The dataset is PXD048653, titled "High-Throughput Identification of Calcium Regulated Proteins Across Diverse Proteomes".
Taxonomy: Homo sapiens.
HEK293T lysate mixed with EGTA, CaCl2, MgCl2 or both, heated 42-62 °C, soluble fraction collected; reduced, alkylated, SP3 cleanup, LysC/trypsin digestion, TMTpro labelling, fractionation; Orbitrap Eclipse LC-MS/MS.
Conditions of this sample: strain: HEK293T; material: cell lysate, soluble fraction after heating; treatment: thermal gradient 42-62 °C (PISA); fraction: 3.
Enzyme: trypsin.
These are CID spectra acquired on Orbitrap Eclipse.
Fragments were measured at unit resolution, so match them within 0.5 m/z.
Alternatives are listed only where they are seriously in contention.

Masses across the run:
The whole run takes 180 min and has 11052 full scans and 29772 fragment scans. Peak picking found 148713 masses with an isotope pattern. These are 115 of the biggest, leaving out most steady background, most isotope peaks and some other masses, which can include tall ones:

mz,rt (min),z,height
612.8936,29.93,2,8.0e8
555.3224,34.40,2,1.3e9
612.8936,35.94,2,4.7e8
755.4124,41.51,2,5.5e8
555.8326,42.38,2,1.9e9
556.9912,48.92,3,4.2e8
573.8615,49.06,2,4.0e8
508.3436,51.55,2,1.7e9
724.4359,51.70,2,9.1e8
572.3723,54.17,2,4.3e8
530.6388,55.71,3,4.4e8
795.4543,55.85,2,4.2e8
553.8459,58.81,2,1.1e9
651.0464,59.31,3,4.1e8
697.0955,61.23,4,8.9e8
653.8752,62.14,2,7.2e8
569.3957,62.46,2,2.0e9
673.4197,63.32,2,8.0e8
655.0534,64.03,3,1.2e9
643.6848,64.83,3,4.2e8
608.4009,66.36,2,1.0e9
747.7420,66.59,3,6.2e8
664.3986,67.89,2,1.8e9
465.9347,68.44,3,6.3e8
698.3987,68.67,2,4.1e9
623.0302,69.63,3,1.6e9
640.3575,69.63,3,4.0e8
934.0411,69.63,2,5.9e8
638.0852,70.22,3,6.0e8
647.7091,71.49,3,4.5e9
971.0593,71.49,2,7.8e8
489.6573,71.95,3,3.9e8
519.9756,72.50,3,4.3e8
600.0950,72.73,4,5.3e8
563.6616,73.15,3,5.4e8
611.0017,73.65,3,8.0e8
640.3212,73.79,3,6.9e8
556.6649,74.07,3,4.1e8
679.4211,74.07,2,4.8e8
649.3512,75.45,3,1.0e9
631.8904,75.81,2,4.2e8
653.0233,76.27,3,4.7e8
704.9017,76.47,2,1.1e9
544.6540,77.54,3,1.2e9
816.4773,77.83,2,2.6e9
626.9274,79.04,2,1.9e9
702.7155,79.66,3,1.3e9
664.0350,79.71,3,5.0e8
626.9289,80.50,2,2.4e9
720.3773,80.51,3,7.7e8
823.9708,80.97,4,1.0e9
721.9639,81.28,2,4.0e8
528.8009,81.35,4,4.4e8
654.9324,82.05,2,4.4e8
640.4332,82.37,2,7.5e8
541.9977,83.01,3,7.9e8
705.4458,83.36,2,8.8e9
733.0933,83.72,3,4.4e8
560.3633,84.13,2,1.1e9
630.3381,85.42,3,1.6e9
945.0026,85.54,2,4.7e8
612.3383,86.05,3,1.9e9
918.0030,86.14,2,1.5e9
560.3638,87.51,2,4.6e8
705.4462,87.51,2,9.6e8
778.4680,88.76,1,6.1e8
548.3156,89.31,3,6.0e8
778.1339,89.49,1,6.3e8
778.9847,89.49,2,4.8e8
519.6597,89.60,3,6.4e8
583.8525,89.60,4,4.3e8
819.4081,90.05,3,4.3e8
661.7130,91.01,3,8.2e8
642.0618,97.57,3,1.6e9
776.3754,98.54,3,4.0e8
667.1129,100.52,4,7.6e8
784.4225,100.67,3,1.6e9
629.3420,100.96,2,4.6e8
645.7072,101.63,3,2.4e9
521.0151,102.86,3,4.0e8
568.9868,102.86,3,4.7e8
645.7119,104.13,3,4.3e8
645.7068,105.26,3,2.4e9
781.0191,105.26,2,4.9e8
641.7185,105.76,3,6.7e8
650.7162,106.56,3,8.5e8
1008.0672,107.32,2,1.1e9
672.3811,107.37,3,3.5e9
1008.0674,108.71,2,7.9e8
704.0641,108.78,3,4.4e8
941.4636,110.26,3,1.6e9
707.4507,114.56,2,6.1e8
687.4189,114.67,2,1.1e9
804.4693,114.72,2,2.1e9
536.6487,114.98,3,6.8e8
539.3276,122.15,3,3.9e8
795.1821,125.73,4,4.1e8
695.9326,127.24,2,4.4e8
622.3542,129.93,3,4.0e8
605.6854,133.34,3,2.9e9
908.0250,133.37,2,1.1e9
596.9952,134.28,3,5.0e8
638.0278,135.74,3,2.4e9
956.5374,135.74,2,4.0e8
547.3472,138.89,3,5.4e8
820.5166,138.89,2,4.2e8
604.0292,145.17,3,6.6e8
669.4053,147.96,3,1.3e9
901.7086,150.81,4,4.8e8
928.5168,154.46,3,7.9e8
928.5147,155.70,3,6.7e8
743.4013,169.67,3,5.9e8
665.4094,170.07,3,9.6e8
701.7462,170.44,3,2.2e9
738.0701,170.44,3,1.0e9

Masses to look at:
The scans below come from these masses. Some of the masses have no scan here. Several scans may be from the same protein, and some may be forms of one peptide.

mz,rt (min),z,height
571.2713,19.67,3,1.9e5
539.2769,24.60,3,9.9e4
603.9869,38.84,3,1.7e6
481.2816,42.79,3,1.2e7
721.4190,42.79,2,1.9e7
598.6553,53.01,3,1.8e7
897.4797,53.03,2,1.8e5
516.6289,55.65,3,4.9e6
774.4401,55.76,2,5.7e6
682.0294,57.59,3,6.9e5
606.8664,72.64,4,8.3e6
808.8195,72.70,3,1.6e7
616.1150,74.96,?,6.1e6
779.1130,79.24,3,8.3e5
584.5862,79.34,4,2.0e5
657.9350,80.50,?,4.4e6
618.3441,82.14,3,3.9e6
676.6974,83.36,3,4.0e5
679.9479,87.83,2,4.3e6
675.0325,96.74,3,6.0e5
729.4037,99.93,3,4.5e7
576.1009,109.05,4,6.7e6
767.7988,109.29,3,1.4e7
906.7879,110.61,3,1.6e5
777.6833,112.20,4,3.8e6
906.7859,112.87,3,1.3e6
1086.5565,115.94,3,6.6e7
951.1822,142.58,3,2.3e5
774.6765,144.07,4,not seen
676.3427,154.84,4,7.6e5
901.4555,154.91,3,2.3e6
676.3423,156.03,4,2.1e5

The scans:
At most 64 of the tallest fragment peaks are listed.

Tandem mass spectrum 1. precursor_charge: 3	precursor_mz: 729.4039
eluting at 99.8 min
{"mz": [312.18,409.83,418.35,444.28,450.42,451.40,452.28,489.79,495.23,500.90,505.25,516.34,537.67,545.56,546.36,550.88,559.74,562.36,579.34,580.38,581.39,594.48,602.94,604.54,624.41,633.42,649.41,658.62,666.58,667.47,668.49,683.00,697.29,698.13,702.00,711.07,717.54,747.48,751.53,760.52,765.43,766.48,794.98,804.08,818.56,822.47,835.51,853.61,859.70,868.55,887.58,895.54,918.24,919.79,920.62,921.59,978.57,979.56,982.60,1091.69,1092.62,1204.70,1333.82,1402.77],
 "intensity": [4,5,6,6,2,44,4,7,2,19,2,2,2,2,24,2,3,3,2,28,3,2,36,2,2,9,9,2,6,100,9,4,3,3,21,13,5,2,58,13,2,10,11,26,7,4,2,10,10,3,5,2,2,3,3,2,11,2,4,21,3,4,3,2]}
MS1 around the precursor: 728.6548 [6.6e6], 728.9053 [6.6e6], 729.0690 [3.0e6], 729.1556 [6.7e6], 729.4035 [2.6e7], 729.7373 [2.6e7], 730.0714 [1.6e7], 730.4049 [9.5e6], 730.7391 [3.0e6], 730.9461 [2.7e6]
Candidate: (tmtpro)-LSQNAC(cam)ILESVSEK(tmtpro)
Estimated confidence: 0.99
Alternatives: nothing close
From: STE20-like serine/threonine-protein kinase (SLK, Q9H2G2)
Labelled peaks:
ion	m/z
y3	667.47
b11-H2O++	751.53
y1	451.40
b8++	602.94
y2	580.38
b12++	804.08
b7++	546.36
b7	1091.69
b10-H2O++	702.00
b10++	711.07
b11++	760.52
b12-H2O++	794.98
b6	978.57
y5	853.61
b13-H2O++	859.70
y4	766.48
y3 13C	668.49
b3	633.42
y3-H2O	649.41
b5	818.56
b1	418.35
b8	1204.70
y6	982.60
y1 13C	452.28
y2-H2O	562.36
b7 13C	1092.62
b9	1333.82
y2 13C	581.39
b13++	868.55
y5-H2O	835.51
b6 13C	979.56
b10-H2O	1402.77
b4	747.48

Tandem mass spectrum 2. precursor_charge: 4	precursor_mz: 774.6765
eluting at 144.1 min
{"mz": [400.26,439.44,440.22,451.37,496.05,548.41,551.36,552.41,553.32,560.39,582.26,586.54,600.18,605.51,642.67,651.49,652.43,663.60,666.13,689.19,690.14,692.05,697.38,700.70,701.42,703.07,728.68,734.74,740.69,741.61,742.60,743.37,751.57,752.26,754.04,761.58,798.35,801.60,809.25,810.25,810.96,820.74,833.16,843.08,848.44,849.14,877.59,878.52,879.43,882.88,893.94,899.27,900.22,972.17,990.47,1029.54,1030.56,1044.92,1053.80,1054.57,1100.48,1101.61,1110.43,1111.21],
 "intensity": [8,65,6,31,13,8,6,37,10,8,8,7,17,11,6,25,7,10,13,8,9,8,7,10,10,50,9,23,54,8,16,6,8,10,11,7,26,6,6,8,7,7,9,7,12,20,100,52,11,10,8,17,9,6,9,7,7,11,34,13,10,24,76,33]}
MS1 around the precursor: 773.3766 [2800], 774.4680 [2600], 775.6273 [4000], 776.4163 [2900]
Candidate: not identified

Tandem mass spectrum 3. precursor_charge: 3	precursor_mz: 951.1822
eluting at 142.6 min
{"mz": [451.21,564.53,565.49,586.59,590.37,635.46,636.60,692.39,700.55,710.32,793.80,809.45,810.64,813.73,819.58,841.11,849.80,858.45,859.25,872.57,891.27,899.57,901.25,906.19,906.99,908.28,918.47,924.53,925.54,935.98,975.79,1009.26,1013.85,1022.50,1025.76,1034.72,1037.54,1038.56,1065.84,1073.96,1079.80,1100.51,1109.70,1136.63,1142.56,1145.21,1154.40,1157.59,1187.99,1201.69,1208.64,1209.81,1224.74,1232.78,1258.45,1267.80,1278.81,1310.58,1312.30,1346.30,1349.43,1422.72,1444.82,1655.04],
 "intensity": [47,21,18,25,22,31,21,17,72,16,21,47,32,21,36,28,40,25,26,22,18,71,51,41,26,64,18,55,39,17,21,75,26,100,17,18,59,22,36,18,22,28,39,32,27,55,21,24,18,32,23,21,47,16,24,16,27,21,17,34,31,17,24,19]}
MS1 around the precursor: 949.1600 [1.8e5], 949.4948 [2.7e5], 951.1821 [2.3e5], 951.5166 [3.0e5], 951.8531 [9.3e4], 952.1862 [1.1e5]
Candidate: (tmtpro)-RVDDFSFIDQTSVLDSSALK(tmtpro)
Estimated confidence: 0.99
Alternatives: nothing close
From: Uncharacterized protein KIAA1671 (KIAA1671, Q9BY89)
Labelled peaks:
ion	m/z
b15++	1022.50
b9++	700.55
b13++	908.28
y7	1037.54
y6	924.53
y1	451.21
y5	809.45
y6 13C	925.54
b16++	1065.84
y8	1136.63
y3	635.46
y13++	841.11
b17-NH3++ or b17-H2O++	1100.51
b12++	858.45
b7++	586.59
y7 13C	1038.56

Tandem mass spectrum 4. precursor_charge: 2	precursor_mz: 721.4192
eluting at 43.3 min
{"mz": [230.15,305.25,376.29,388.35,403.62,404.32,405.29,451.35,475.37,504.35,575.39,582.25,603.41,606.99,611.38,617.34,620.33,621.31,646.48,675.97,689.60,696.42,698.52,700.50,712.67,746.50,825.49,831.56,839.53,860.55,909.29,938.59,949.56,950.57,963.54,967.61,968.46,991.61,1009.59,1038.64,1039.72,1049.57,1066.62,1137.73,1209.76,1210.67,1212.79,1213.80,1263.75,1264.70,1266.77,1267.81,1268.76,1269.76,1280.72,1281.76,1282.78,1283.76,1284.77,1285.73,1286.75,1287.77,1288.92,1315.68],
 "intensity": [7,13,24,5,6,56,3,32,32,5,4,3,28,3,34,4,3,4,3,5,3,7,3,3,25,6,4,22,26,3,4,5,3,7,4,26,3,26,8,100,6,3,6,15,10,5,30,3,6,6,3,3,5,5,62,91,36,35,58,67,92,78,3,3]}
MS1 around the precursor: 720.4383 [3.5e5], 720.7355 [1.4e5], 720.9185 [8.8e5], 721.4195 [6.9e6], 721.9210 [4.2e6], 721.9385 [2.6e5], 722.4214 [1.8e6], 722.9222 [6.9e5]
Candidate: (tmtpro)-AQLENMK(tmtpro)
Estimated confidence: 0.90
Alternatives: nothing close
From: Huntingtin-interacting protein 1 (HIP1, O00291)
Labelled peaks:
ion	m/z
y1	451.35
b6	991.61
parent-H2O++	712.67
b1	376.29
y3	696.42
b4	746.50
y6	1066.62
b2	504.35
y5	938.59
y4	825.49
a6	963.54
b3	617.34
y2	582.25
b5	860.55
y6-NH3	1049.57

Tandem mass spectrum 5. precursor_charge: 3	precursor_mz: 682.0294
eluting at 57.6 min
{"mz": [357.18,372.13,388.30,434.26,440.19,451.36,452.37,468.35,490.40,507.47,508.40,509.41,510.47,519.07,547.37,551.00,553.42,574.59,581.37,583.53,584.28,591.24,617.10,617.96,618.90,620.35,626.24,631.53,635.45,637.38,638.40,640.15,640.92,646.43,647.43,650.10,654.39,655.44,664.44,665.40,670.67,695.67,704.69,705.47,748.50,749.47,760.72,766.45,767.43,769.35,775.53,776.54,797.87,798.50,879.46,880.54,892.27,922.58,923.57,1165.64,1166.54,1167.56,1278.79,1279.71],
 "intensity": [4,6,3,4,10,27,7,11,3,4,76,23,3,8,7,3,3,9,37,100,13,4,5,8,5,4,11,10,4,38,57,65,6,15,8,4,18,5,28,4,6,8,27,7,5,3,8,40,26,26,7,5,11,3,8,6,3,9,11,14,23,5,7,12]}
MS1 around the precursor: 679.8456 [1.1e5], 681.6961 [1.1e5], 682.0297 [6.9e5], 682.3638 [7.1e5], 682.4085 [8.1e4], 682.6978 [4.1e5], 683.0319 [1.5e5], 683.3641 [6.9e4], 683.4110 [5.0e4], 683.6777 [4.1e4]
Candidate: (tmtpro)-EIVEM(ox)NEIEEGK(tmtpro)
Estimated confidence: 0.99
Alternatives: nothing close
From: STE20-like serine/threonine-protein kinase (SLK, Q9H2G2)
Labelled peaks:
ion	m/z
b7++	583.53
y2	508.40
b8++	640.15
y4	766.45
y3	637.38
y1	451.36
b9++	704.69
b10++	769.35
y4 13C	767.43
y2 13C	509.41
b3	646.43
b7	1165.64
b11++	797.87
b5	922.58
b7-H2O++	574.59
b9-H2O++	695.67
y5	879.46
b3 13C	647.43
b4	775.53
y1 13C	452.37
b2	547.37
b8	1278.79
y5 13C	880.54
y4-H2O	748.50
b4 13C	776.54
y8++	635.45
y3-NH3	620.35
b1	434.26
y2-H2O	490.40

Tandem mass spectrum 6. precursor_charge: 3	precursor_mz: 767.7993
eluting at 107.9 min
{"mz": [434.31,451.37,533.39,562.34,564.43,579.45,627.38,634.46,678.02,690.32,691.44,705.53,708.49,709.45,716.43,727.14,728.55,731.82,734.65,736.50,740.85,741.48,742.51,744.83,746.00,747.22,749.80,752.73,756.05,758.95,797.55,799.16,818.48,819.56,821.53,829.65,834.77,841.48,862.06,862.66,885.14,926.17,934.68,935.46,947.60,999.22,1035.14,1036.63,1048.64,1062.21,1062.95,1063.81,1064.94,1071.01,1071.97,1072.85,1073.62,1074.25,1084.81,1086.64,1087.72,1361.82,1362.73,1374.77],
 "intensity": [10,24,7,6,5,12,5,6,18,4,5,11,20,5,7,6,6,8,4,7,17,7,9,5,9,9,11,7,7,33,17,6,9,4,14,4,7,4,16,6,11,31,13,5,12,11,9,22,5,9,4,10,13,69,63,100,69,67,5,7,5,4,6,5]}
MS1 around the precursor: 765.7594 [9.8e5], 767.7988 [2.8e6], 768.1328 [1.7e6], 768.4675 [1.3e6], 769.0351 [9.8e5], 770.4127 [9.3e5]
Candidate: (tmtpro)-EVTAIETK(tmtpro)LEQK(tmtpro)
Estimated confidence: 0.99
Alternatives: nothing close
From: Structural maintenance of chromosomes protein 1A (SMC1A, Q14683)
Labelled peaks:
ion	m/z
b11++	926.17
y1	451.37
y3	708.49
y6++	678.02
b8++	740.85
b9++	797.55
b10++	862.06
y4	821.53
y11++	934.68
y2	579.45
b6	947.60
y10++	885.14
b4	705.53
b1	434.31
b5	818.48
y7++	742.51
b2	533.39
y9++	834.77
b3	634.46
y8++	799.16
y3 13C	709.45
y3-NH3	691.44
b7	1048.64
b5 13C	819.56

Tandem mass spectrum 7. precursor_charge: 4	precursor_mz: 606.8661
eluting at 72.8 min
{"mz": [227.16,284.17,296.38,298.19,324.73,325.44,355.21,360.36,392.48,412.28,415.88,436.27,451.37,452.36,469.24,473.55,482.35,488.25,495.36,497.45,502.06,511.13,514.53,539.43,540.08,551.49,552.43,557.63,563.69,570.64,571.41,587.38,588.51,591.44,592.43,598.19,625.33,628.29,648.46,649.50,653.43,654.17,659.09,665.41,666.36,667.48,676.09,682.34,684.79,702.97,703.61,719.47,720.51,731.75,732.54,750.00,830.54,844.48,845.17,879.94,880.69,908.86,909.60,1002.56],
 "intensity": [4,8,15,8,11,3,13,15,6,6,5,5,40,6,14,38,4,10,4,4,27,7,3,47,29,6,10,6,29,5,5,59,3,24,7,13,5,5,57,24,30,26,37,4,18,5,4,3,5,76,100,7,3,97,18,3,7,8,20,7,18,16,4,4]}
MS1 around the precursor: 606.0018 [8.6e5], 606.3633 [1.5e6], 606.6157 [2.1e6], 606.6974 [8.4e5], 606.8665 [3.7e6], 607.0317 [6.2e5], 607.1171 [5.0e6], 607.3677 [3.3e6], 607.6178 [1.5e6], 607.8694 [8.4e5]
Candidate: (tmtpro)-LINK(tmtpro)PMVGPEAGGTK(tmtpro)
Estimated confidence: 0.99
Alternatives: nothing close
From: STE20-like serine/threonine-protein kinase (SLK, Q9H2G2)
Labelled peaks:
ion	m/z
b8++	731.75
b7++	702.97
b4++	539.43
y1	451.37
b6++	653.43
y3-H2O	591.44
y4	666.36
b12++	908.86
y2	552.43
b10++	844.48
y5-H2O	719.47
b11++	879.94
y1 13C	452.36
y4 13C	667.48
y7++	482.35

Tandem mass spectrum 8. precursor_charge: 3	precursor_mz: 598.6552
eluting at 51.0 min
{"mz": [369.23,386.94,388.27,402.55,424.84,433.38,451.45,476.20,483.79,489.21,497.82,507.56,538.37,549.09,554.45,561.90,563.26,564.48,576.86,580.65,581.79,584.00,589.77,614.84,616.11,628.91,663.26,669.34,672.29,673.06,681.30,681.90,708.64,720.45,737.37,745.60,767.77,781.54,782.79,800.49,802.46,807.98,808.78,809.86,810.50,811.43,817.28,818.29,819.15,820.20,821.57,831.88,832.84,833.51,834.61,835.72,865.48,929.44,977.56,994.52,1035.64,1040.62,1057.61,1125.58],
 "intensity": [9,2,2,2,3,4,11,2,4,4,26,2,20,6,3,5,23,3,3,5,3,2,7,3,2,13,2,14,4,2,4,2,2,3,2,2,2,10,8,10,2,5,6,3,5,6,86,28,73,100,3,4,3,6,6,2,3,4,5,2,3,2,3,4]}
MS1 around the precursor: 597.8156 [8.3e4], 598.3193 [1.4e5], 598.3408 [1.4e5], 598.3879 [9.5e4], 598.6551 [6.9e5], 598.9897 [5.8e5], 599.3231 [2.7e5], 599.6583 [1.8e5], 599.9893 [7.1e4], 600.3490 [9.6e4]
Candidate: (tmtpro)-RFEQEMMSK(tmtpro)
Estimated confidence: 0.99
Alternatives: nothing close
From: STE20-like serine/threonine-protein kinase (SLK, Q9H2G2)
Labelled peaks:
ion	m/z
b5++	497.82
b6++	563.26
y2	538.37
y3	669.34
b7++	628.91
y1	451.45
y4	800.49
b3++	369.23
b6	1125.58
y5	929.44
y6	1057.61
b4	865.48
b3-NH3	720.45
b5	994.52
b3	737.37

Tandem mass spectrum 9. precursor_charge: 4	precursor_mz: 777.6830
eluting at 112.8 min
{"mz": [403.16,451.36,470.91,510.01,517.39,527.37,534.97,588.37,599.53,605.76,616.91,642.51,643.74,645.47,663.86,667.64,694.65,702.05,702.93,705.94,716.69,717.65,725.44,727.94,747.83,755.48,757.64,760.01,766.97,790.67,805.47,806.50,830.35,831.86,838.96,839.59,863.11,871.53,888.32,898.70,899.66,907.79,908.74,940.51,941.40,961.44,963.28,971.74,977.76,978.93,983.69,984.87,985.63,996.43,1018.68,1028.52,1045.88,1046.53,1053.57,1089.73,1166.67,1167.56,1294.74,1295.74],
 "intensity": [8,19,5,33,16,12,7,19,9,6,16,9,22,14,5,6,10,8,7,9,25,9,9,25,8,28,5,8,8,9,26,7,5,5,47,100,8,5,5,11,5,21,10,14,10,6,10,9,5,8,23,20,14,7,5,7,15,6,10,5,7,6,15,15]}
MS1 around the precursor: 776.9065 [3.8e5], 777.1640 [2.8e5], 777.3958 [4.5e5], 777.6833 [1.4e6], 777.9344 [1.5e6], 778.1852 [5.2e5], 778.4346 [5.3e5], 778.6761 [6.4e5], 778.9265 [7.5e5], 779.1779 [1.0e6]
Candidate: (tmtpro)-W(diox)TTSQLLQHPFVTVDSNK(tmtpro)PIR
Estimated confidence: 0.85
Alternatives: nothing close
From: STE20-like serine/threonine-protein kinase (SLK, Q9H2G2)
Labelled peaks:
ion	m/z
y6++	510.01
b9++ or y10++	716.69
y13++	907.79
y8++	616.91
b15++	1045.88
b8 13C	1295.74
b8	1294.74
b5	940.51
y11+++ or b6++	527.37
y13-H2O++	898.70
b5 13C	941.40
b6	1053.57
b3	725.44
y11++	790.67
y14++	971.74
b7	1166.67
y9++	667.64
b7 13C	1167.56
b12++	888.32
y6	1018.68

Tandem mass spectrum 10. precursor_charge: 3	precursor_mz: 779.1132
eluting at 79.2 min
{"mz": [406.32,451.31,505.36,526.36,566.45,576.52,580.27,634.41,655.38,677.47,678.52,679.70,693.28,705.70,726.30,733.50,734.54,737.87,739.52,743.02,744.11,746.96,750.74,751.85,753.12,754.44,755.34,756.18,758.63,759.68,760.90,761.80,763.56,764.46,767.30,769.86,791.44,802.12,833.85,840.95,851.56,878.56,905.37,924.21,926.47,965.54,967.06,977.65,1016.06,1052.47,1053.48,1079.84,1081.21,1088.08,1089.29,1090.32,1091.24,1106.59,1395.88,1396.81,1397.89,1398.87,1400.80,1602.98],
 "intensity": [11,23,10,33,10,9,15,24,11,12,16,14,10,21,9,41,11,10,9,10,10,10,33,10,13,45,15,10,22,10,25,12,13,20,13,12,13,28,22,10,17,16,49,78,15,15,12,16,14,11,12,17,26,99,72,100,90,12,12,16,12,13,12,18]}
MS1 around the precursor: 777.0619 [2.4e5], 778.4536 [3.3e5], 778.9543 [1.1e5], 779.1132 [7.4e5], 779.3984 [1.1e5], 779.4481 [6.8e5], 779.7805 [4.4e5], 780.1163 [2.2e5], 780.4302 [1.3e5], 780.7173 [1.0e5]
Candidate: (tmtpro)-TVEVPFK(tmtpro)GDVEHTIR
Estimated confidence: 0.99
Alternatives: nothing close
From: GMP reductase 2 (GMPR2, Q9P2T1)
Labelled peaks:
ion	m/z
b11++	905.37
y6	754.44
b4	733.50
y4	526.36
y11++	802.12
b14++	1081.21
b3	634.41
b7++	705.70
y11	1602.98
y12++	851.56
b6	977.65
y6 13C	755.34
y8	926.47
b9++	791.44
y5	655.38
b4 13C	734.54
b1	406.32
b10++	840.95
b2	505.36

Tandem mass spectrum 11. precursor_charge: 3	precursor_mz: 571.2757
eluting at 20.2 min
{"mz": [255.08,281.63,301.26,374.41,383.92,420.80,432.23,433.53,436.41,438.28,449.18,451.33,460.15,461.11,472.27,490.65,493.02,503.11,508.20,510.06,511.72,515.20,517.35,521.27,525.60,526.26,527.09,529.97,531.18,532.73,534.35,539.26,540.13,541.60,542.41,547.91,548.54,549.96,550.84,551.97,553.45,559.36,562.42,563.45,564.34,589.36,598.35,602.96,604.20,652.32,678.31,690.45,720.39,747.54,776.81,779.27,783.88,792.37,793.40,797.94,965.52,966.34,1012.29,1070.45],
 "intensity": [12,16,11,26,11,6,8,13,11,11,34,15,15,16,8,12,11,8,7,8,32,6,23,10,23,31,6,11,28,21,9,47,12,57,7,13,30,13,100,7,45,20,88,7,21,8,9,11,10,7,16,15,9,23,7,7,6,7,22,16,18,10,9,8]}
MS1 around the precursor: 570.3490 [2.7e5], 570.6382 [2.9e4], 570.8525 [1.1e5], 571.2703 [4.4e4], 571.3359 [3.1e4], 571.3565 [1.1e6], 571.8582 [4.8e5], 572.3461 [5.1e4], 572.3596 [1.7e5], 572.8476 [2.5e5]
Candidate: (tmtpro)-MQGGDGDGGALGHHV
Estimated confidence: 0.99
Alternatives: nothing close
From: Septin-2 (SEPTIN2, Q15019)
Labelled peaks:
ion	m/z
y5	562.42
y4	449.18
b8++	511.72
y8++	374.41
y8	747.54
b5	793.40
b2	564.34
b7	965.52
b4	678.31
b14++	797.94
y10++	460.15
y7	690.45
y2	255.08
b1	436.41
b7 13C	966.34
b13-H2O++	720.39
y5 13C	563.45

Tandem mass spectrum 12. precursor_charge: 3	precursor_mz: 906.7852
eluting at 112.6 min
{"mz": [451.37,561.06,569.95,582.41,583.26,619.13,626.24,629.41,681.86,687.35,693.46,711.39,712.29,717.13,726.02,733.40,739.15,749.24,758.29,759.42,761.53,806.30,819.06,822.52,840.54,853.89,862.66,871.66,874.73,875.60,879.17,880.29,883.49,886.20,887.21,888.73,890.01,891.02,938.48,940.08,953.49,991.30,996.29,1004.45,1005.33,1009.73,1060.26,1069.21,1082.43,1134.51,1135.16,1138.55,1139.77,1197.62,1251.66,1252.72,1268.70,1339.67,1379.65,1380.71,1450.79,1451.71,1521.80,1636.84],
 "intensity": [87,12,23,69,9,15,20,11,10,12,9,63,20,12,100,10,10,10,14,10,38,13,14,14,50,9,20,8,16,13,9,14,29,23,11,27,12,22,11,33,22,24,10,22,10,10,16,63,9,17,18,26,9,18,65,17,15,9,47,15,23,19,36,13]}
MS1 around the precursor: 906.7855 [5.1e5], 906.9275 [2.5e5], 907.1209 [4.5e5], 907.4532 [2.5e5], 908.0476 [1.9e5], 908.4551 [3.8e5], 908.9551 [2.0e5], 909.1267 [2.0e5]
Candidate: (tmtpro)-NLSNEEM(ox)IQAADELEEMK(tmtpro)
Estimated confidence: 0.99
Alternatives: nothing close
From: Transcription elongation factor A protein-like 1 (TCEAL1, Q15170)
Labelled peaks:
ion	m/z
b10++	726.02
y1	451.37
y2	582.41
b8	1251.66
b16++	1069.21
y3	711.39
y4	840.54
b9	1379.65
b11++	761.53
b11	1521.80
b14++	940.08
b13++	883.49
b7	1138.55
b10	1450.79
y5	953.49
b15++	1004.45
y3 13C	712.29
b10 13C	1451.71
y7	1197.62
b17++	1134.51
b8 13C	1252.72
b16-H2O++	1060.26
b9 13C	1380.71
y8	1268.70
b12++	819.06
y4-H2O	822.52
b12	1636.84
b10-H2O++	717.13
b4	733.40
y3-H2O	693.46
y9	1339.67
y2 13C	583.26

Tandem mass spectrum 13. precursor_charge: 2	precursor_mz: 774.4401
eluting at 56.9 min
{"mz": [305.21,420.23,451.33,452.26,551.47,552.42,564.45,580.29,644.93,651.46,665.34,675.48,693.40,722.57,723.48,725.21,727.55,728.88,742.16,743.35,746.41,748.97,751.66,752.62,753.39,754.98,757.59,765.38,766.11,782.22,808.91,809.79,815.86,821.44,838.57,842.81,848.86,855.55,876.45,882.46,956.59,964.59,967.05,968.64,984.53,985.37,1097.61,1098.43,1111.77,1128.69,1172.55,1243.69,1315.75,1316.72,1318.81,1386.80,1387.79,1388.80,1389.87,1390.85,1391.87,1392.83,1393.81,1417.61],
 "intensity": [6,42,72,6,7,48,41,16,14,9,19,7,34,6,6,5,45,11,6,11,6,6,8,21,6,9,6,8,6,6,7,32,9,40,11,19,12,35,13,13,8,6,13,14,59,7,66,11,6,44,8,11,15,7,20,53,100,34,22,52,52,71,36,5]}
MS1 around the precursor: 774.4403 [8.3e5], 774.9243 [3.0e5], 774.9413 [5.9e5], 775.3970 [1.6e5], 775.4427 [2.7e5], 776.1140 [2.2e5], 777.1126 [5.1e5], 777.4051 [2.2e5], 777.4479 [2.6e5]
Candidate: (tmtpro)-DC(cam)IQYIK(tmtpro)
Estimated confidence: 0.99
Alternatives: nothing close
From: Structural maintenance of chromosomes protein 1A (SMC1A, Q14683)
Labelled peaks:
ion	m/z
y1	451.33
b6	1097.61
b5	984.53
a2	552.42
y3	727.55
y6	1128.69
b1	420.23
y2	564.45
b4	821.44
y4	855.55
b3	693.40
a3	665.34
b2	580.29
y5	968.64
y4-NH3	838.57
b6 13C	1098.43
parent-H2O++	765.38
b5 13C	985.37
b3-H2O	675.48
y1 13C	452.26
y6-NH3	1111.77

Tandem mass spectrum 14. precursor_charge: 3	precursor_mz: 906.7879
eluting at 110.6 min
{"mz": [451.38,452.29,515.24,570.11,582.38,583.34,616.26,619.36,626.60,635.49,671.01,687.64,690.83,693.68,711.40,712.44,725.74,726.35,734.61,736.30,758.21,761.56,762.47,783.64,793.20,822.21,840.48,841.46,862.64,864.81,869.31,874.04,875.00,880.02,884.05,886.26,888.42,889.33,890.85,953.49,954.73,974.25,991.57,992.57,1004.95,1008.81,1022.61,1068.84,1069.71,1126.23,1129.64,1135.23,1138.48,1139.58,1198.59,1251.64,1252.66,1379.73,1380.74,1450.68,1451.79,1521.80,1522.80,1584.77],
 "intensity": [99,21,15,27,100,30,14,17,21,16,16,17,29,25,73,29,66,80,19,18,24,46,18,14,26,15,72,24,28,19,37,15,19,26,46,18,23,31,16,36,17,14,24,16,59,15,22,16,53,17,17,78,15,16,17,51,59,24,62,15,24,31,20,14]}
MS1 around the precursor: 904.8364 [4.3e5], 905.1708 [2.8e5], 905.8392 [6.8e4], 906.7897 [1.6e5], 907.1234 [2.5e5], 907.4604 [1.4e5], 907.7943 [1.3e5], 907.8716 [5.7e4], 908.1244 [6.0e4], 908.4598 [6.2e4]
The same precursor as scan 12, but 2 min earlier. The peaks in common include that scan's b11, b11++, b15++, y1, y2, y3, y4 and y5.
Candidate: (tmtpro)-NLSNEEM(ox)IQAADELEEMK(tmtpro)
Estimated confidence: 0.99
Alternatives: nothing close
From: Transcription elongation factor A protein-like 1 (TCEAL1, Q15170)
Labelled peaks:
ion	m/z
y2	582.38
y1	451.38
b10++	726.35
y3	711.40
y4	840.48
b15++	1004.95
b8	1251.64
b11++	761.56
y5	953.49
b11	1521.80
y2 13C	583.34
b9++	690.83
y3 13C	712.44
b6	991.57
b9	1379.73
y4 13C	841.46
y1 13C	452.29
b11 13C	1522.80
y10++	734.61
y12++	864.81
b3	619.36
b6 13C	992.57
b2-NH3	515.24
b10 or y10-NH3	1450.68
b7	1138.48

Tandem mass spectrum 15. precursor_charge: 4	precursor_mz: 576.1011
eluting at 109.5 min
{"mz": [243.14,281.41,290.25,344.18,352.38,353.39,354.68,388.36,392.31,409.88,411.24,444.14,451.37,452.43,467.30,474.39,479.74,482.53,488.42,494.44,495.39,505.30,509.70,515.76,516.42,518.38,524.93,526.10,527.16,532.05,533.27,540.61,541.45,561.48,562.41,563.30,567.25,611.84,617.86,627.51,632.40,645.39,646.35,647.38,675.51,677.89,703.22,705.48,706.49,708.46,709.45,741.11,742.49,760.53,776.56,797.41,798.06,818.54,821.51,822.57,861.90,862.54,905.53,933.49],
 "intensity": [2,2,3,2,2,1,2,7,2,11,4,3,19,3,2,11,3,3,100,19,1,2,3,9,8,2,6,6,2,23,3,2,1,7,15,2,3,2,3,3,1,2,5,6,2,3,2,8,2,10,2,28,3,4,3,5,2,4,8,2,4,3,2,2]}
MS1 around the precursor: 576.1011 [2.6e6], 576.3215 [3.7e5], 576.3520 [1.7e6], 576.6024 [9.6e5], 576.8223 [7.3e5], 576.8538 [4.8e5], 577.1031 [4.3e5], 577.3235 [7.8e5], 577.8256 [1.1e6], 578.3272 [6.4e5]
The same neutral mass as scan 6, in a different charge state, but 2 min later. Shared peaks include that scan's b4, b5, b8++, y1, y3, y4, y6++ and y7++.
Candidate: (tmtpro)-EVTAIETK(tmtpro)LEQK(tmtpro)
Estimated confidence: 0.99
Alternatives: nothing close
From: Structural maintenance of chromosomes protein 1A (SMC1A, Q14683)
Labelled peaks:
ion	m/z
b8++	741.11
y1	451.37
y2-NH3	562.41
b6++	474.39
b5++	409.88
y3	708.46
b7-H2O++	515.76
b4	705.48
y4	821.51
y2-H2O	561.48
b7++	524.93
b5	818.54
y2++	290.25
y1 13C	452.43
y5++	627.51
y6++	677.89
y7++	742.49
y2-NH3 13C	563.30
y3 13C	709.45
b4 13C	706.49
y4 13C	822.57

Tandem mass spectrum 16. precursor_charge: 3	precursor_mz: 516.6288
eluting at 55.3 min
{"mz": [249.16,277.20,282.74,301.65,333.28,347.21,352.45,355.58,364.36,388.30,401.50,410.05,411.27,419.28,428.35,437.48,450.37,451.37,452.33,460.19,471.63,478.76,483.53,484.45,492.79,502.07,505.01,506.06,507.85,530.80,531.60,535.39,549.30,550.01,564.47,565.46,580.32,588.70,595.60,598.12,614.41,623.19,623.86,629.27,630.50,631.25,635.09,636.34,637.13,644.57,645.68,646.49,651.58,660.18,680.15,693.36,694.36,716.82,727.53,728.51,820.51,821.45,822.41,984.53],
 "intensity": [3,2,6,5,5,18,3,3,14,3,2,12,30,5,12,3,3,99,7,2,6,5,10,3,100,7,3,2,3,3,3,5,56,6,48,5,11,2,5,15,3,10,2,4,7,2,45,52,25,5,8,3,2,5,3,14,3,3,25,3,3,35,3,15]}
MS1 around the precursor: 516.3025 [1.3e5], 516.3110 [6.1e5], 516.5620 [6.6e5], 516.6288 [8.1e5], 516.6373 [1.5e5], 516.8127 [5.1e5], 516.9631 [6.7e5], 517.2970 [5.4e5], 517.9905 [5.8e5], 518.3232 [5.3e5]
The same neutral mass as scan 13, in a different charge state, but 2 min earlier. Shared peaks include that scan's b2, b3, b4, b5, y1, y2 and y3.
Candidate: (tmtpro)-DC(cam)IQYIK(tmtpro)
Estimated confidence: 0.99
Alternatives: nothing close
From: Structural maintenance of chromosomes protein 1A (SMC1A, Q14683)
Labelled peaks:
ion	m/z
b5++	492.79
y1	451.37
b6++	549.30
y2	564.47
b4	821.45
b4++	411.27
y3	727.53
b3++	347.21
b5	984.53
y3++	364.36
b3	693.36
y4++	428.35
b2	580.32
y1 13C	452.33
y2 13C	565.46
b3 13C	694.36
b4 13C	822.41
y3 13C	728.51

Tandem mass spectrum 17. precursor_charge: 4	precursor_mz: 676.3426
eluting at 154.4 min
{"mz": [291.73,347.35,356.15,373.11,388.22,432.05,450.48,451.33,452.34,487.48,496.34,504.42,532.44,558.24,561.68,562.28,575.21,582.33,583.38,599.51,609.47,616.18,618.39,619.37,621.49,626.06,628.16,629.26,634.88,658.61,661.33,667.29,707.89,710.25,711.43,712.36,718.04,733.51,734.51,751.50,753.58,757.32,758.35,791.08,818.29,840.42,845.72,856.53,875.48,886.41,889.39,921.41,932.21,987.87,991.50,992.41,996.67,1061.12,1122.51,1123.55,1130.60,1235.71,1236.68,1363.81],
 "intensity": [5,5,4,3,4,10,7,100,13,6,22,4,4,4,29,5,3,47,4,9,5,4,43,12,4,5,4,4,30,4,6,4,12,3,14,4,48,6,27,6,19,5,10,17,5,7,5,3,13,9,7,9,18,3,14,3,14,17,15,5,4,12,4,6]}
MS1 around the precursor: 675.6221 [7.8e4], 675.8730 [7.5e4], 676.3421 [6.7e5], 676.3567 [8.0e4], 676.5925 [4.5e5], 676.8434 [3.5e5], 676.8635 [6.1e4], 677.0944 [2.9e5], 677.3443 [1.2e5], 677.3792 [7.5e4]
Compared with scan 12, this peptide measures about 15.99 Da lighter. The peaks in common include that scan's b4, y1, y2, y3 and y4. Moved by the same mass, divided by the ion's charge: that scan's b7 to 1122.51, b8 to 1235.71, b9 to 1363.81, b10++ to 718.04, b11++ to 753.58.
Candidate: (tmtpro)-NLSNEEMIQAADELEEMK(tmtpro)
Estimated confidence: 0.99
Alternatives: nothing close
From: Transcription elongation factor A protein-like 1 (TCEAL1, Q15170)
Labelled peaks:
ion	m/z
y1	451.33
b10++	718.04
y2	582.33
b8++	618.39
y8++	634.88
y10++	734.51
b6++	496.34
b11++	753.58
b14++	932.21
b16++	1061.12
y11++	791.08
b7	1122.51
y3	711.43
b6	991.50
b15++	996.67
y1 13C	452.34
b13++	875.48
b8	1235.71
y13++	921.41
y7++	599.51
y4	840.42
b9	1363.81
y9-H2O++	661.33
b4	733.51
y2++	291.73
b7 13C	1123.55
b2	532.44
b8 13C	1236.68
y2 13C	583.38
a2	504.42
y3 13C	712.36
y12++	856.53
b6 13C	992.41

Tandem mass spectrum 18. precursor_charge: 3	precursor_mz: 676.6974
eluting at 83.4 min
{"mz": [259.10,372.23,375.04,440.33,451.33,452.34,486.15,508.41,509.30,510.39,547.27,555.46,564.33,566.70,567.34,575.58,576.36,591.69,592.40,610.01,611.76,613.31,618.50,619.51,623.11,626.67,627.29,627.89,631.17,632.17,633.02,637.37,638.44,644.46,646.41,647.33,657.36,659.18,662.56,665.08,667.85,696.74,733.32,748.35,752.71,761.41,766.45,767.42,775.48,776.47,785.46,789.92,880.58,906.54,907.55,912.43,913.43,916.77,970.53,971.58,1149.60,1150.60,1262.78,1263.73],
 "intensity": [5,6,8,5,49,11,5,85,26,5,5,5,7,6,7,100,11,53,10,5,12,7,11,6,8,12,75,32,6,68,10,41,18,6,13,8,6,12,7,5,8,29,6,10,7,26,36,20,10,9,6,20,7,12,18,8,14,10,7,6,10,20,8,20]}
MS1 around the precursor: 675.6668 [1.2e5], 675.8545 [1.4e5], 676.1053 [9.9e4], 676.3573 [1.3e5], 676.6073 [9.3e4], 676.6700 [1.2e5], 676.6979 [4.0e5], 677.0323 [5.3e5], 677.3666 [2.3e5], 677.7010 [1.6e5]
Compared with scan 5, this peptide measures about 16.00 Da lighter. Shared peaks include that scan's b2, b3, b4, y1, y2, y3 and y4. Shifted by that mass, divided by the ion's charge: that scan's b5 to 906.54, b7 to 1149.60, b7++ to 575.58, b8 to 1262.78, b8++ to 632.17.
Candidate: (tmtpro)-EIVEMNEIEEGK(tmtpro)
Estimated confidence: 0.99
Alternatives: nothing close
From: STE20-like serine/threonine-protein kinase (SLK, Q9H2G2)
Labelled peaks:
ion	m/z
b7++	575.58
y2	508.41
y8++	627.29
b8++	632.17
y1	451.33
y3	637.37
y4	766.45
b9++	696.74
y2 13C	509.30
y4 13C	767.42
y3 13C	638.44
b3	646.41
b5	906.54
y1 13C	452.34
a3 or y8-H2O++	618.50
b4	775.48
y4-H2O	748.35
b7	1149.60
b8	1262.78
y5++	440.33
b2	547.27

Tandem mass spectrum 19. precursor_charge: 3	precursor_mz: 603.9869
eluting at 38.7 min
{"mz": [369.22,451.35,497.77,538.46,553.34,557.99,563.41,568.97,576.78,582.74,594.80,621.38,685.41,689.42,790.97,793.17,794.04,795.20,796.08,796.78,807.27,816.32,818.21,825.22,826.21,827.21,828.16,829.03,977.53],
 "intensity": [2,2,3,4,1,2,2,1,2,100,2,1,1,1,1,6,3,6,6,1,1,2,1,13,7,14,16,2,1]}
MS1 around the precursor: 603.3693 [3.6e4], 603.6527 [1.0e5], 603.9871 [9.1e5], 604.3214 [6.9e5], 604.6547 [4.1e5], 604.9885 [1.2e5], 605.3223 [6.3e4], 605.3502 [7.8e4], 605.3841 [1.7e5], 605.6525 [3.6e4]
Relative to scan 8, this peptide measures about 16.00 Da heavier. Recurring here: that scan's b3++, b5++, y1 and y2. Shifted by that mass: that scan's y4 to 816.32.
Candidate: (tmtpro)-RFEQEMM(ox)SK(tmtpro)
Estimated confidence: 0.90
Alternatives: nothing close
From: STE20-like serine/threonine-protein kinase (SLK, Q9H2G2)
Labelled peaks:
ion	m/z
y2	538.46
b5++	497.77
y1	451.35
b3++	369.22
y4	816.32

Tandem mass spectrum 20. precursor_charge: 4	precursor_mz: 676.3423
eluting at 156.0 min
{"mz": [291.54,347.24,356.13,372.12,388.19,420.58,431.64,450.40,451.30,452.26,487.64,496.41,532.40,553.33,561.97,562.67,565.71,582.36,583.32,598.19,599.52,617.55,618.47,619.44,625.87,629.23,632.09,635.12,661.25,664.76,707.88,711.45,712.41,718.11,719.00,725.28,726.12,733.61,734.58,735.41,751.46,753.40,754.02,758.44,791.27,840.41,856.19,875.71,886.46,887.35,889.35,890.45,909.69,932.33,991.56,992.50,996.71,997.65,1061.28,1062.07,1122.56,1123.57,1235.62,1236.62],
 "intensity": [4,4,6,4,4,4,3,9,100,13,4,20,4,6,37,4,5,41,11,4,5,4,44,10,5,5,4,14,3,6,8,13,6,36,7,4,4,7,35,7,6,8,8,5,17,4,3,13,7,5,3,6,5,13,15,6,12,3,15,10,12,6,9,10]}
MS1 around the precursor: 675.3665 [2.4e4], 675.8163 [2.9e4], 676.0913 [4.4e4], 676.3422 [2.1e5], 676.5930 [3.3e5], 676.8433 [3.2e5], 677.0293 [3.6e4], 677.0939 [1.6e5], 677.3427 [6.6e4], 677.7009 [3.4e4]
The same precursor as scan 17, but 2 min later. The peaks in common include that scan's b16++, y1, y2, y3, y4, y8++, y10++ and y11++.
Candidate: (tmtpro)-NLSNEEMIQAADELEEMK(tmtpro)
Estimated confidence: 0.99
Alternatives: nothing close
From: Transcription elongation factor A protein-like 1 (TCEAL1, Q15170)
Labelled peaks:
ion	m/z
y1	451.30
b8++	618.47
y2	582.36
b7++	561.97
b10++	718.11
y10++	734.58
b6++	496.41
y11++	791.27
b6	991.56
b16++	1061.28
y8++	635.12
y3	711.45
b14++	932.33
y1 13C	452.26
b13++	875.71
b15++	996.71
b7	1122.56
y2 13C	583.32
b8	1235.62
b11++	753.40
b7 13C	1123.57
y3 13C	712.41
b6 13C	992.50
y4	840.41
b2	532.40

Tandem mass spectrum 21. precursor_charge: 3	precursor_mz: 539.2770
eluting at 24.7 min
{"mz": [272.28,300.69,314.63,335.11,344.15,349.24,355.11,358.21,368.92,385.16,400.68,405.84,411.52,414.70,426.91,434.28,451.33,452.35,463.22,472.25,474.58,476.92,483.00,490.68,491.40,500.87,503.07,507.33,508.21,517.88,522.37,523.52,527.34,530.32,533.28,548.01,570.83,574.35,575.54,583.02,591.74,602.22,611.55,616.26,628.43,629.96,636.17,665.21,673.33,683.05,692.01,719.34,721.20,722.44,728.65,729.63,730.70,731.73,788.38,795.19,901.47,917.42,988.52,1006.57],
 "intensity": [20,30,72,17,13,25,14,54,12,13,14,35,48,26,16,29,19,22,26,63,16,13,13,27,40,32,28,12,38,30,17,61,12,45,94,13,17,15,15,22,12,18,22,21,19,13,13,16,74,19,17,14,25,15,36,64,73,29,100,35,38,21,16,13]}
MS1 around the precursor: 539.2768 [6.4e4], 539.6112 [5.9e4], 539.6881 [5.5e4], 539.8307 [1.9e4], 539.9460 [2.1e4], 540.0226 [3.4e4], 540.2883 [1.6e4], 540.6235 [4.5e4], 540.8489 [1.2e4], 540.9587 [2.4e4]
Candidate: (tmtpro)-EGHSLDGAC(cam)IPR
Estimated confidence: 0.99
Alternatives: nothing close
From: Uncharacterized protein KIAA1671 (KIAA1671, Q9BY89)
Labelled peaks:
ion	m/z
y7	788.38
parent-H2O+++	533.28
y6	673.33
b3++	314.63
b6++	472.25
b4++	358.21
b2	491.40
y8	901.47
b7++	500.87
b1	434.28
b6-H2O++ or a2	463.22
b5++	414.70
y5 or b9++	616.26
y2	272.28
b3	628.43
y8++	451.33
y9	988.52
y3	385.16
y11++	591.74
y4-H2O or b8-H2O++	527.34

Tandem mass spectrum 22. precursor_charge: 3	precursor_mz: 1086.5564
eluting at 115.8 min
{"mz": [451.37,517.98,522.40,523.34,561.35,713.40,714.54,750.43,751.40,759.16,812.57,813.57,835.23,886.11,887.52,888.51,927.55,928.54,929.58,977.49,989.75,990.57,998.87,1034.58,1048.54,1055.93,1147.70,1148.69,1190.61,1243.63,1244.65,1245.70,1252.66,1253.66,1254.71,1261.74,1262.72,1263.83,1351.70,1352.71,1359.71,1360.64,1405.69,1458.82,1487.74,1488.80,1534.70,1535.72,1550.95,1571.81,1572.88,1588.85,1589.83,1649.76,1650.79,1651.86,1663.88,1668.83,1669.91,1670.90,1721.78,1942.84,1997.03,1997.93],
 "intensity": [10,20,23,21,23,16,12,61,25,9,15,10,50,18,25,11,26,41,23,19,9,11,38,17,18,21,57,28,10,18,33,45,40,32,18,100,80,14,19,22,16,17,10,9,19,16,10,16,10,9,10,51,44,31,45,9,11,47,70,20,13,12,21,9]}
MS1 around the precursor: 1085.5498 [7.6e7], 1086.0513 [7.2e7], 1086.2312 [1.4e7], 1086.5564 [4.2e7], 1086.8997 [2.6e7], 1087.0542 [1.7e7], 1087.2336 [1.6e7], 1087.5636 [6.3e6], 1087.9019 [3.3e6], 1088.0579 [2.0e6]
Candidate: (tmtpro)-QQPTQFIN(deam)PETPGYVGFANLPNQVHR
Estimated confidence: 0.25
Alternatives: nothing close
From: Septin-2 (SEPTIN2, Q15019), if the peptide is right
Labelled peaks:
ion	m/z
b12-NH3	1669.91
y6	750.43
b7	1147.70
y15++	835.23
y15 or b12-H2O	1668.83
b20-H2O++ or b8-NH3	1245.70
y11	1252.66
y18++	998.87
b8-H2O	1244.65
y11 13C	1253.66
b7 13C	1148.69
b5	887.52
y6 13C	751.40
b2	561.35
y19++	1055.93
b12-NH3 13C	1670.90
b6++	517.98
y12	1351.70
y8	977.49
y9	1048.54
b6	1034.58
b22++	1360.64
b9	1359.71
b5 13C	888.51
b11-NH3	1572.88
y18-H2O++	989.75
y14	1571.81

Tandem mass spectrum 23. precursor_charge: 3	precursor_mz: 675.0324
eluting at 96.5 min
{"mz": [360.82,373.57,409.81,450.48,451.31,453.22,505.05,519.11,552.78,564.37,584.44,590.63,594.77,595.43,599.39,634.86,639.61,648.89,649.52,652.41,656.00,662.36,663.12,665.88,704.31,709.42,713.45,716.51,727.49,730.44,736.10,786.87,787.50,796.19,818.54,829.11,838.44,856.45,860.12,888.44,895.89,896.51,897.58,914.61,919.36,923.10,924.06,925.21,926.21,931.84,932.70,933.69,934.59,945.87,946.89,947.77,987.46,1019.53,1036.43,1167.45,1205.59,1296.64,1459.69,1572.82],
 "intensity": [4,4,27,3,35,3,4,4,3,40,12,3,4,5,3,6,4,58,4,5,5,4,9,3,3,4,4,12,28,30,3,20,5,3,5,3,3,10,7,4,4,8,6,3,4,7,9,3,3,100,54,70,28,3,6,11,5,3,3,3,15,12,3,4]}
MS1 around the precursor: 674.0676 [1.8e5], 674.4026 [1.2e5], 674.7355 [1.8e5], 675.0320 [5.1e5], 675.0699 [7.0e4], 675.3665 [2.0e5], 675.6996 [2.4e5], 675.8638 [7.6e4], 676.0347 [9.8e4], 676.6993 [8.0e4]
Candidate: (tmtpro)-LREDSMMEYLK(tmtpro)
Estimated confidence: 0.99
Alternatives: nothing close
From: Radixin (RDX, P35241)
Labelled peaks:
ion	m/z
b8++	648.89
y2	564.37
y1	451.31
b9++	730.44
y3	727.49
b4++	409.81
b10++	786.87
y7	1205.59
b8	1296.64
y9-H2O++	716.51
b7++	584.44
y4	856.45
b4	818.54
y5	987.46
b5-NH3	888.44
b10	1572.82
y3-H2O	709.42
b5++	453.22
b9	1459.69
y4-H2O	838.44
b7	1167.45
b6-NH3	1019.53
b6	1036.43

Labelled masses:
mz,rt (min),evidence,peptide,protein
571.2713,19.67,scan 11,(tmtpro)-MQGGDGDGGALGHHV,SEPTIN2
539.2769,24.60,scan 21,(tmtpro)-EGHSLDGAC(cam)IPR,KIAA1671
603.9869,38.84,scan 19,(tmtpro)-RFEQEMM(ox)SK(tmtpro),SLK
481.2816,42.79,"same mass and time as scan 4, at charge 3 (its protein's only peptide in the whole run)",(tmtpro)-AQLENMK(tmtpro),HIP1 (rests on one peptide)
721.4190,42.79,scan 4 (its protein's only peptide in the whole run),(tmtpro)-AQLENMK(tmtpro),HIP1 (rests on one peptide)
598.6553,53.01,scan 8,(tmtpro)-RFEQEMMSK(tmtpro),SLK
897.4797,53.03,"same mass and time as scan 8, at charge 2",(tmtpro)-RFEQEMMSK(tmtpro),SLK
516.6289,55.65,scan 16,(tmtpro)-DC(cam)IQYIK(tmtpro),SMC1A
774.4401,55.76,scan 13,(tmtpro)-DC(cam)IQYIK(tmtpro),SMC1A
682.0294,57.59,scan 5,(tmtpro)-EIVEM(ox)NEIEEGK(tmtpro),SLK
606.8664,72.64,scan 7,(tmtpro)-LINK(tmtpro)PMVGPEAGGTK(tmtpro),SLK
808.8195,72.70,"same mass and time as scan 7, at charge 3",(tmtpro)-LINK(tmtpro)PMVGPEAGGTK(tmtpro),SLK
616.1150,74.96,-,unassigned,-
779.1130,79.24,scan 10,(tmtpro)-TVEVPFK(tmtpro)GDVEHTIR,GMPR2
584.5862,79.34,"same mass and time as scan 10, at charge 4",(tmtpro)-TVEVPFK(tmtpro)GDVEHTIR,GMPR2
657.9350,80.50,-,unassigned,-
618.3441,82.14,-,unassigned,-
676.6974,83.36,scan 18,(tmtpro)-EIVEMNEIEEGK(tmtpro),SLK
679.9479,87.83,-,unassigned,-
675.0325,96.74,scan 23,(tmtpro)-LREDSMMEYLK(tmtpro),RDX
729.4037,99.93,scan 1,(tmtpro)-LSQNAC(cam)ILESVSEK(tmtpro),SLK
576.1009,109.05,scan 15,(tmtpro)-EVTAIETK(tmtpro)LEQK(tmtpro),SMC1A
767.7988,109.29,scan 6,(tmtpro)-EVTAIETK(tmtpro)LEQK(tmtpro),SMC1A
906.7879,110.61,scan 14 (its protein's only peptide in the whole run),(tmtpro)-NLSNEEM(ox)IQAADELEEMK(tmtpro),TCEAL1 (rests on one peptide)
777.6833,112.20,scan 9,(tmtpro)-W(diox)TTSQLLQHPFVTVDSNK(tmtpro)PIR,SLK
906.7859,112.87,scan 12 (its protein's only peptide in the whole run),(tmtpro)-NLSNEEM(ox)IQAADELEEMK(tmtpro),TCEAL1 (rests on one peptide)
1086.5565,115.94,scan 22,(tmtpro)-QQPTQFIN(deam)PETPGYVGFANLPNQVHR (only a guess),"SEPTIN2, if the peptide is right"
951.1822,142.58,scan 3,(tmtpro)-RVDDFSFIDQTSVLDSSALK(tmtpro),KIAA1671
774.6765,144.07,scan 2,unassigned,-
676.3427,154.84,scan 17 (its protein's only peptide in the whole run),(tmtpro)-NLSNEEMIQAADELEEMK(tmtpro),TCEAL1 (rests on one peptide)
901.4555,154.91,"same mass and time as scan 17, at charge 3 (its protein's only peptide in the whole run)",(tmtpro)-NLSNEEMIQAADELEEMK(tmtpro),TCEAL1 (rests on one peptide)
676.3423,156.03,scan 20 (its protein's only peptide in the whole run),(tmtpro)-NLSNEEMIQAADELEEMK(tmtpro),TCEAL1 (rests on one peptide)

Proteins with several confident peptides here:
- Scans 1, 5, 7, 8, 9, 18 and 19: 5 peptides of STE20-like serine/threonine-protein kinase (SLK, Q9H2G2). These scans cover residues 281-301, 353-366, 584-598, 604-615 and 862-870 of its 1235 residues.
- Scans 3 and 21: 2 peptides of Uncharacterized protein KIAA1671 (KIAA1671, Q9BY89). These scans cover residues 546-557 and 1625-1644 of its 1806 residues.
- Scans 6, 13, 15 and 16: 2 peptides of Structural maintenance of chromosomes protein 1A (SMC1A, Q14683). These scans cover residues 555-561 and 911-922 of its 1233 residues.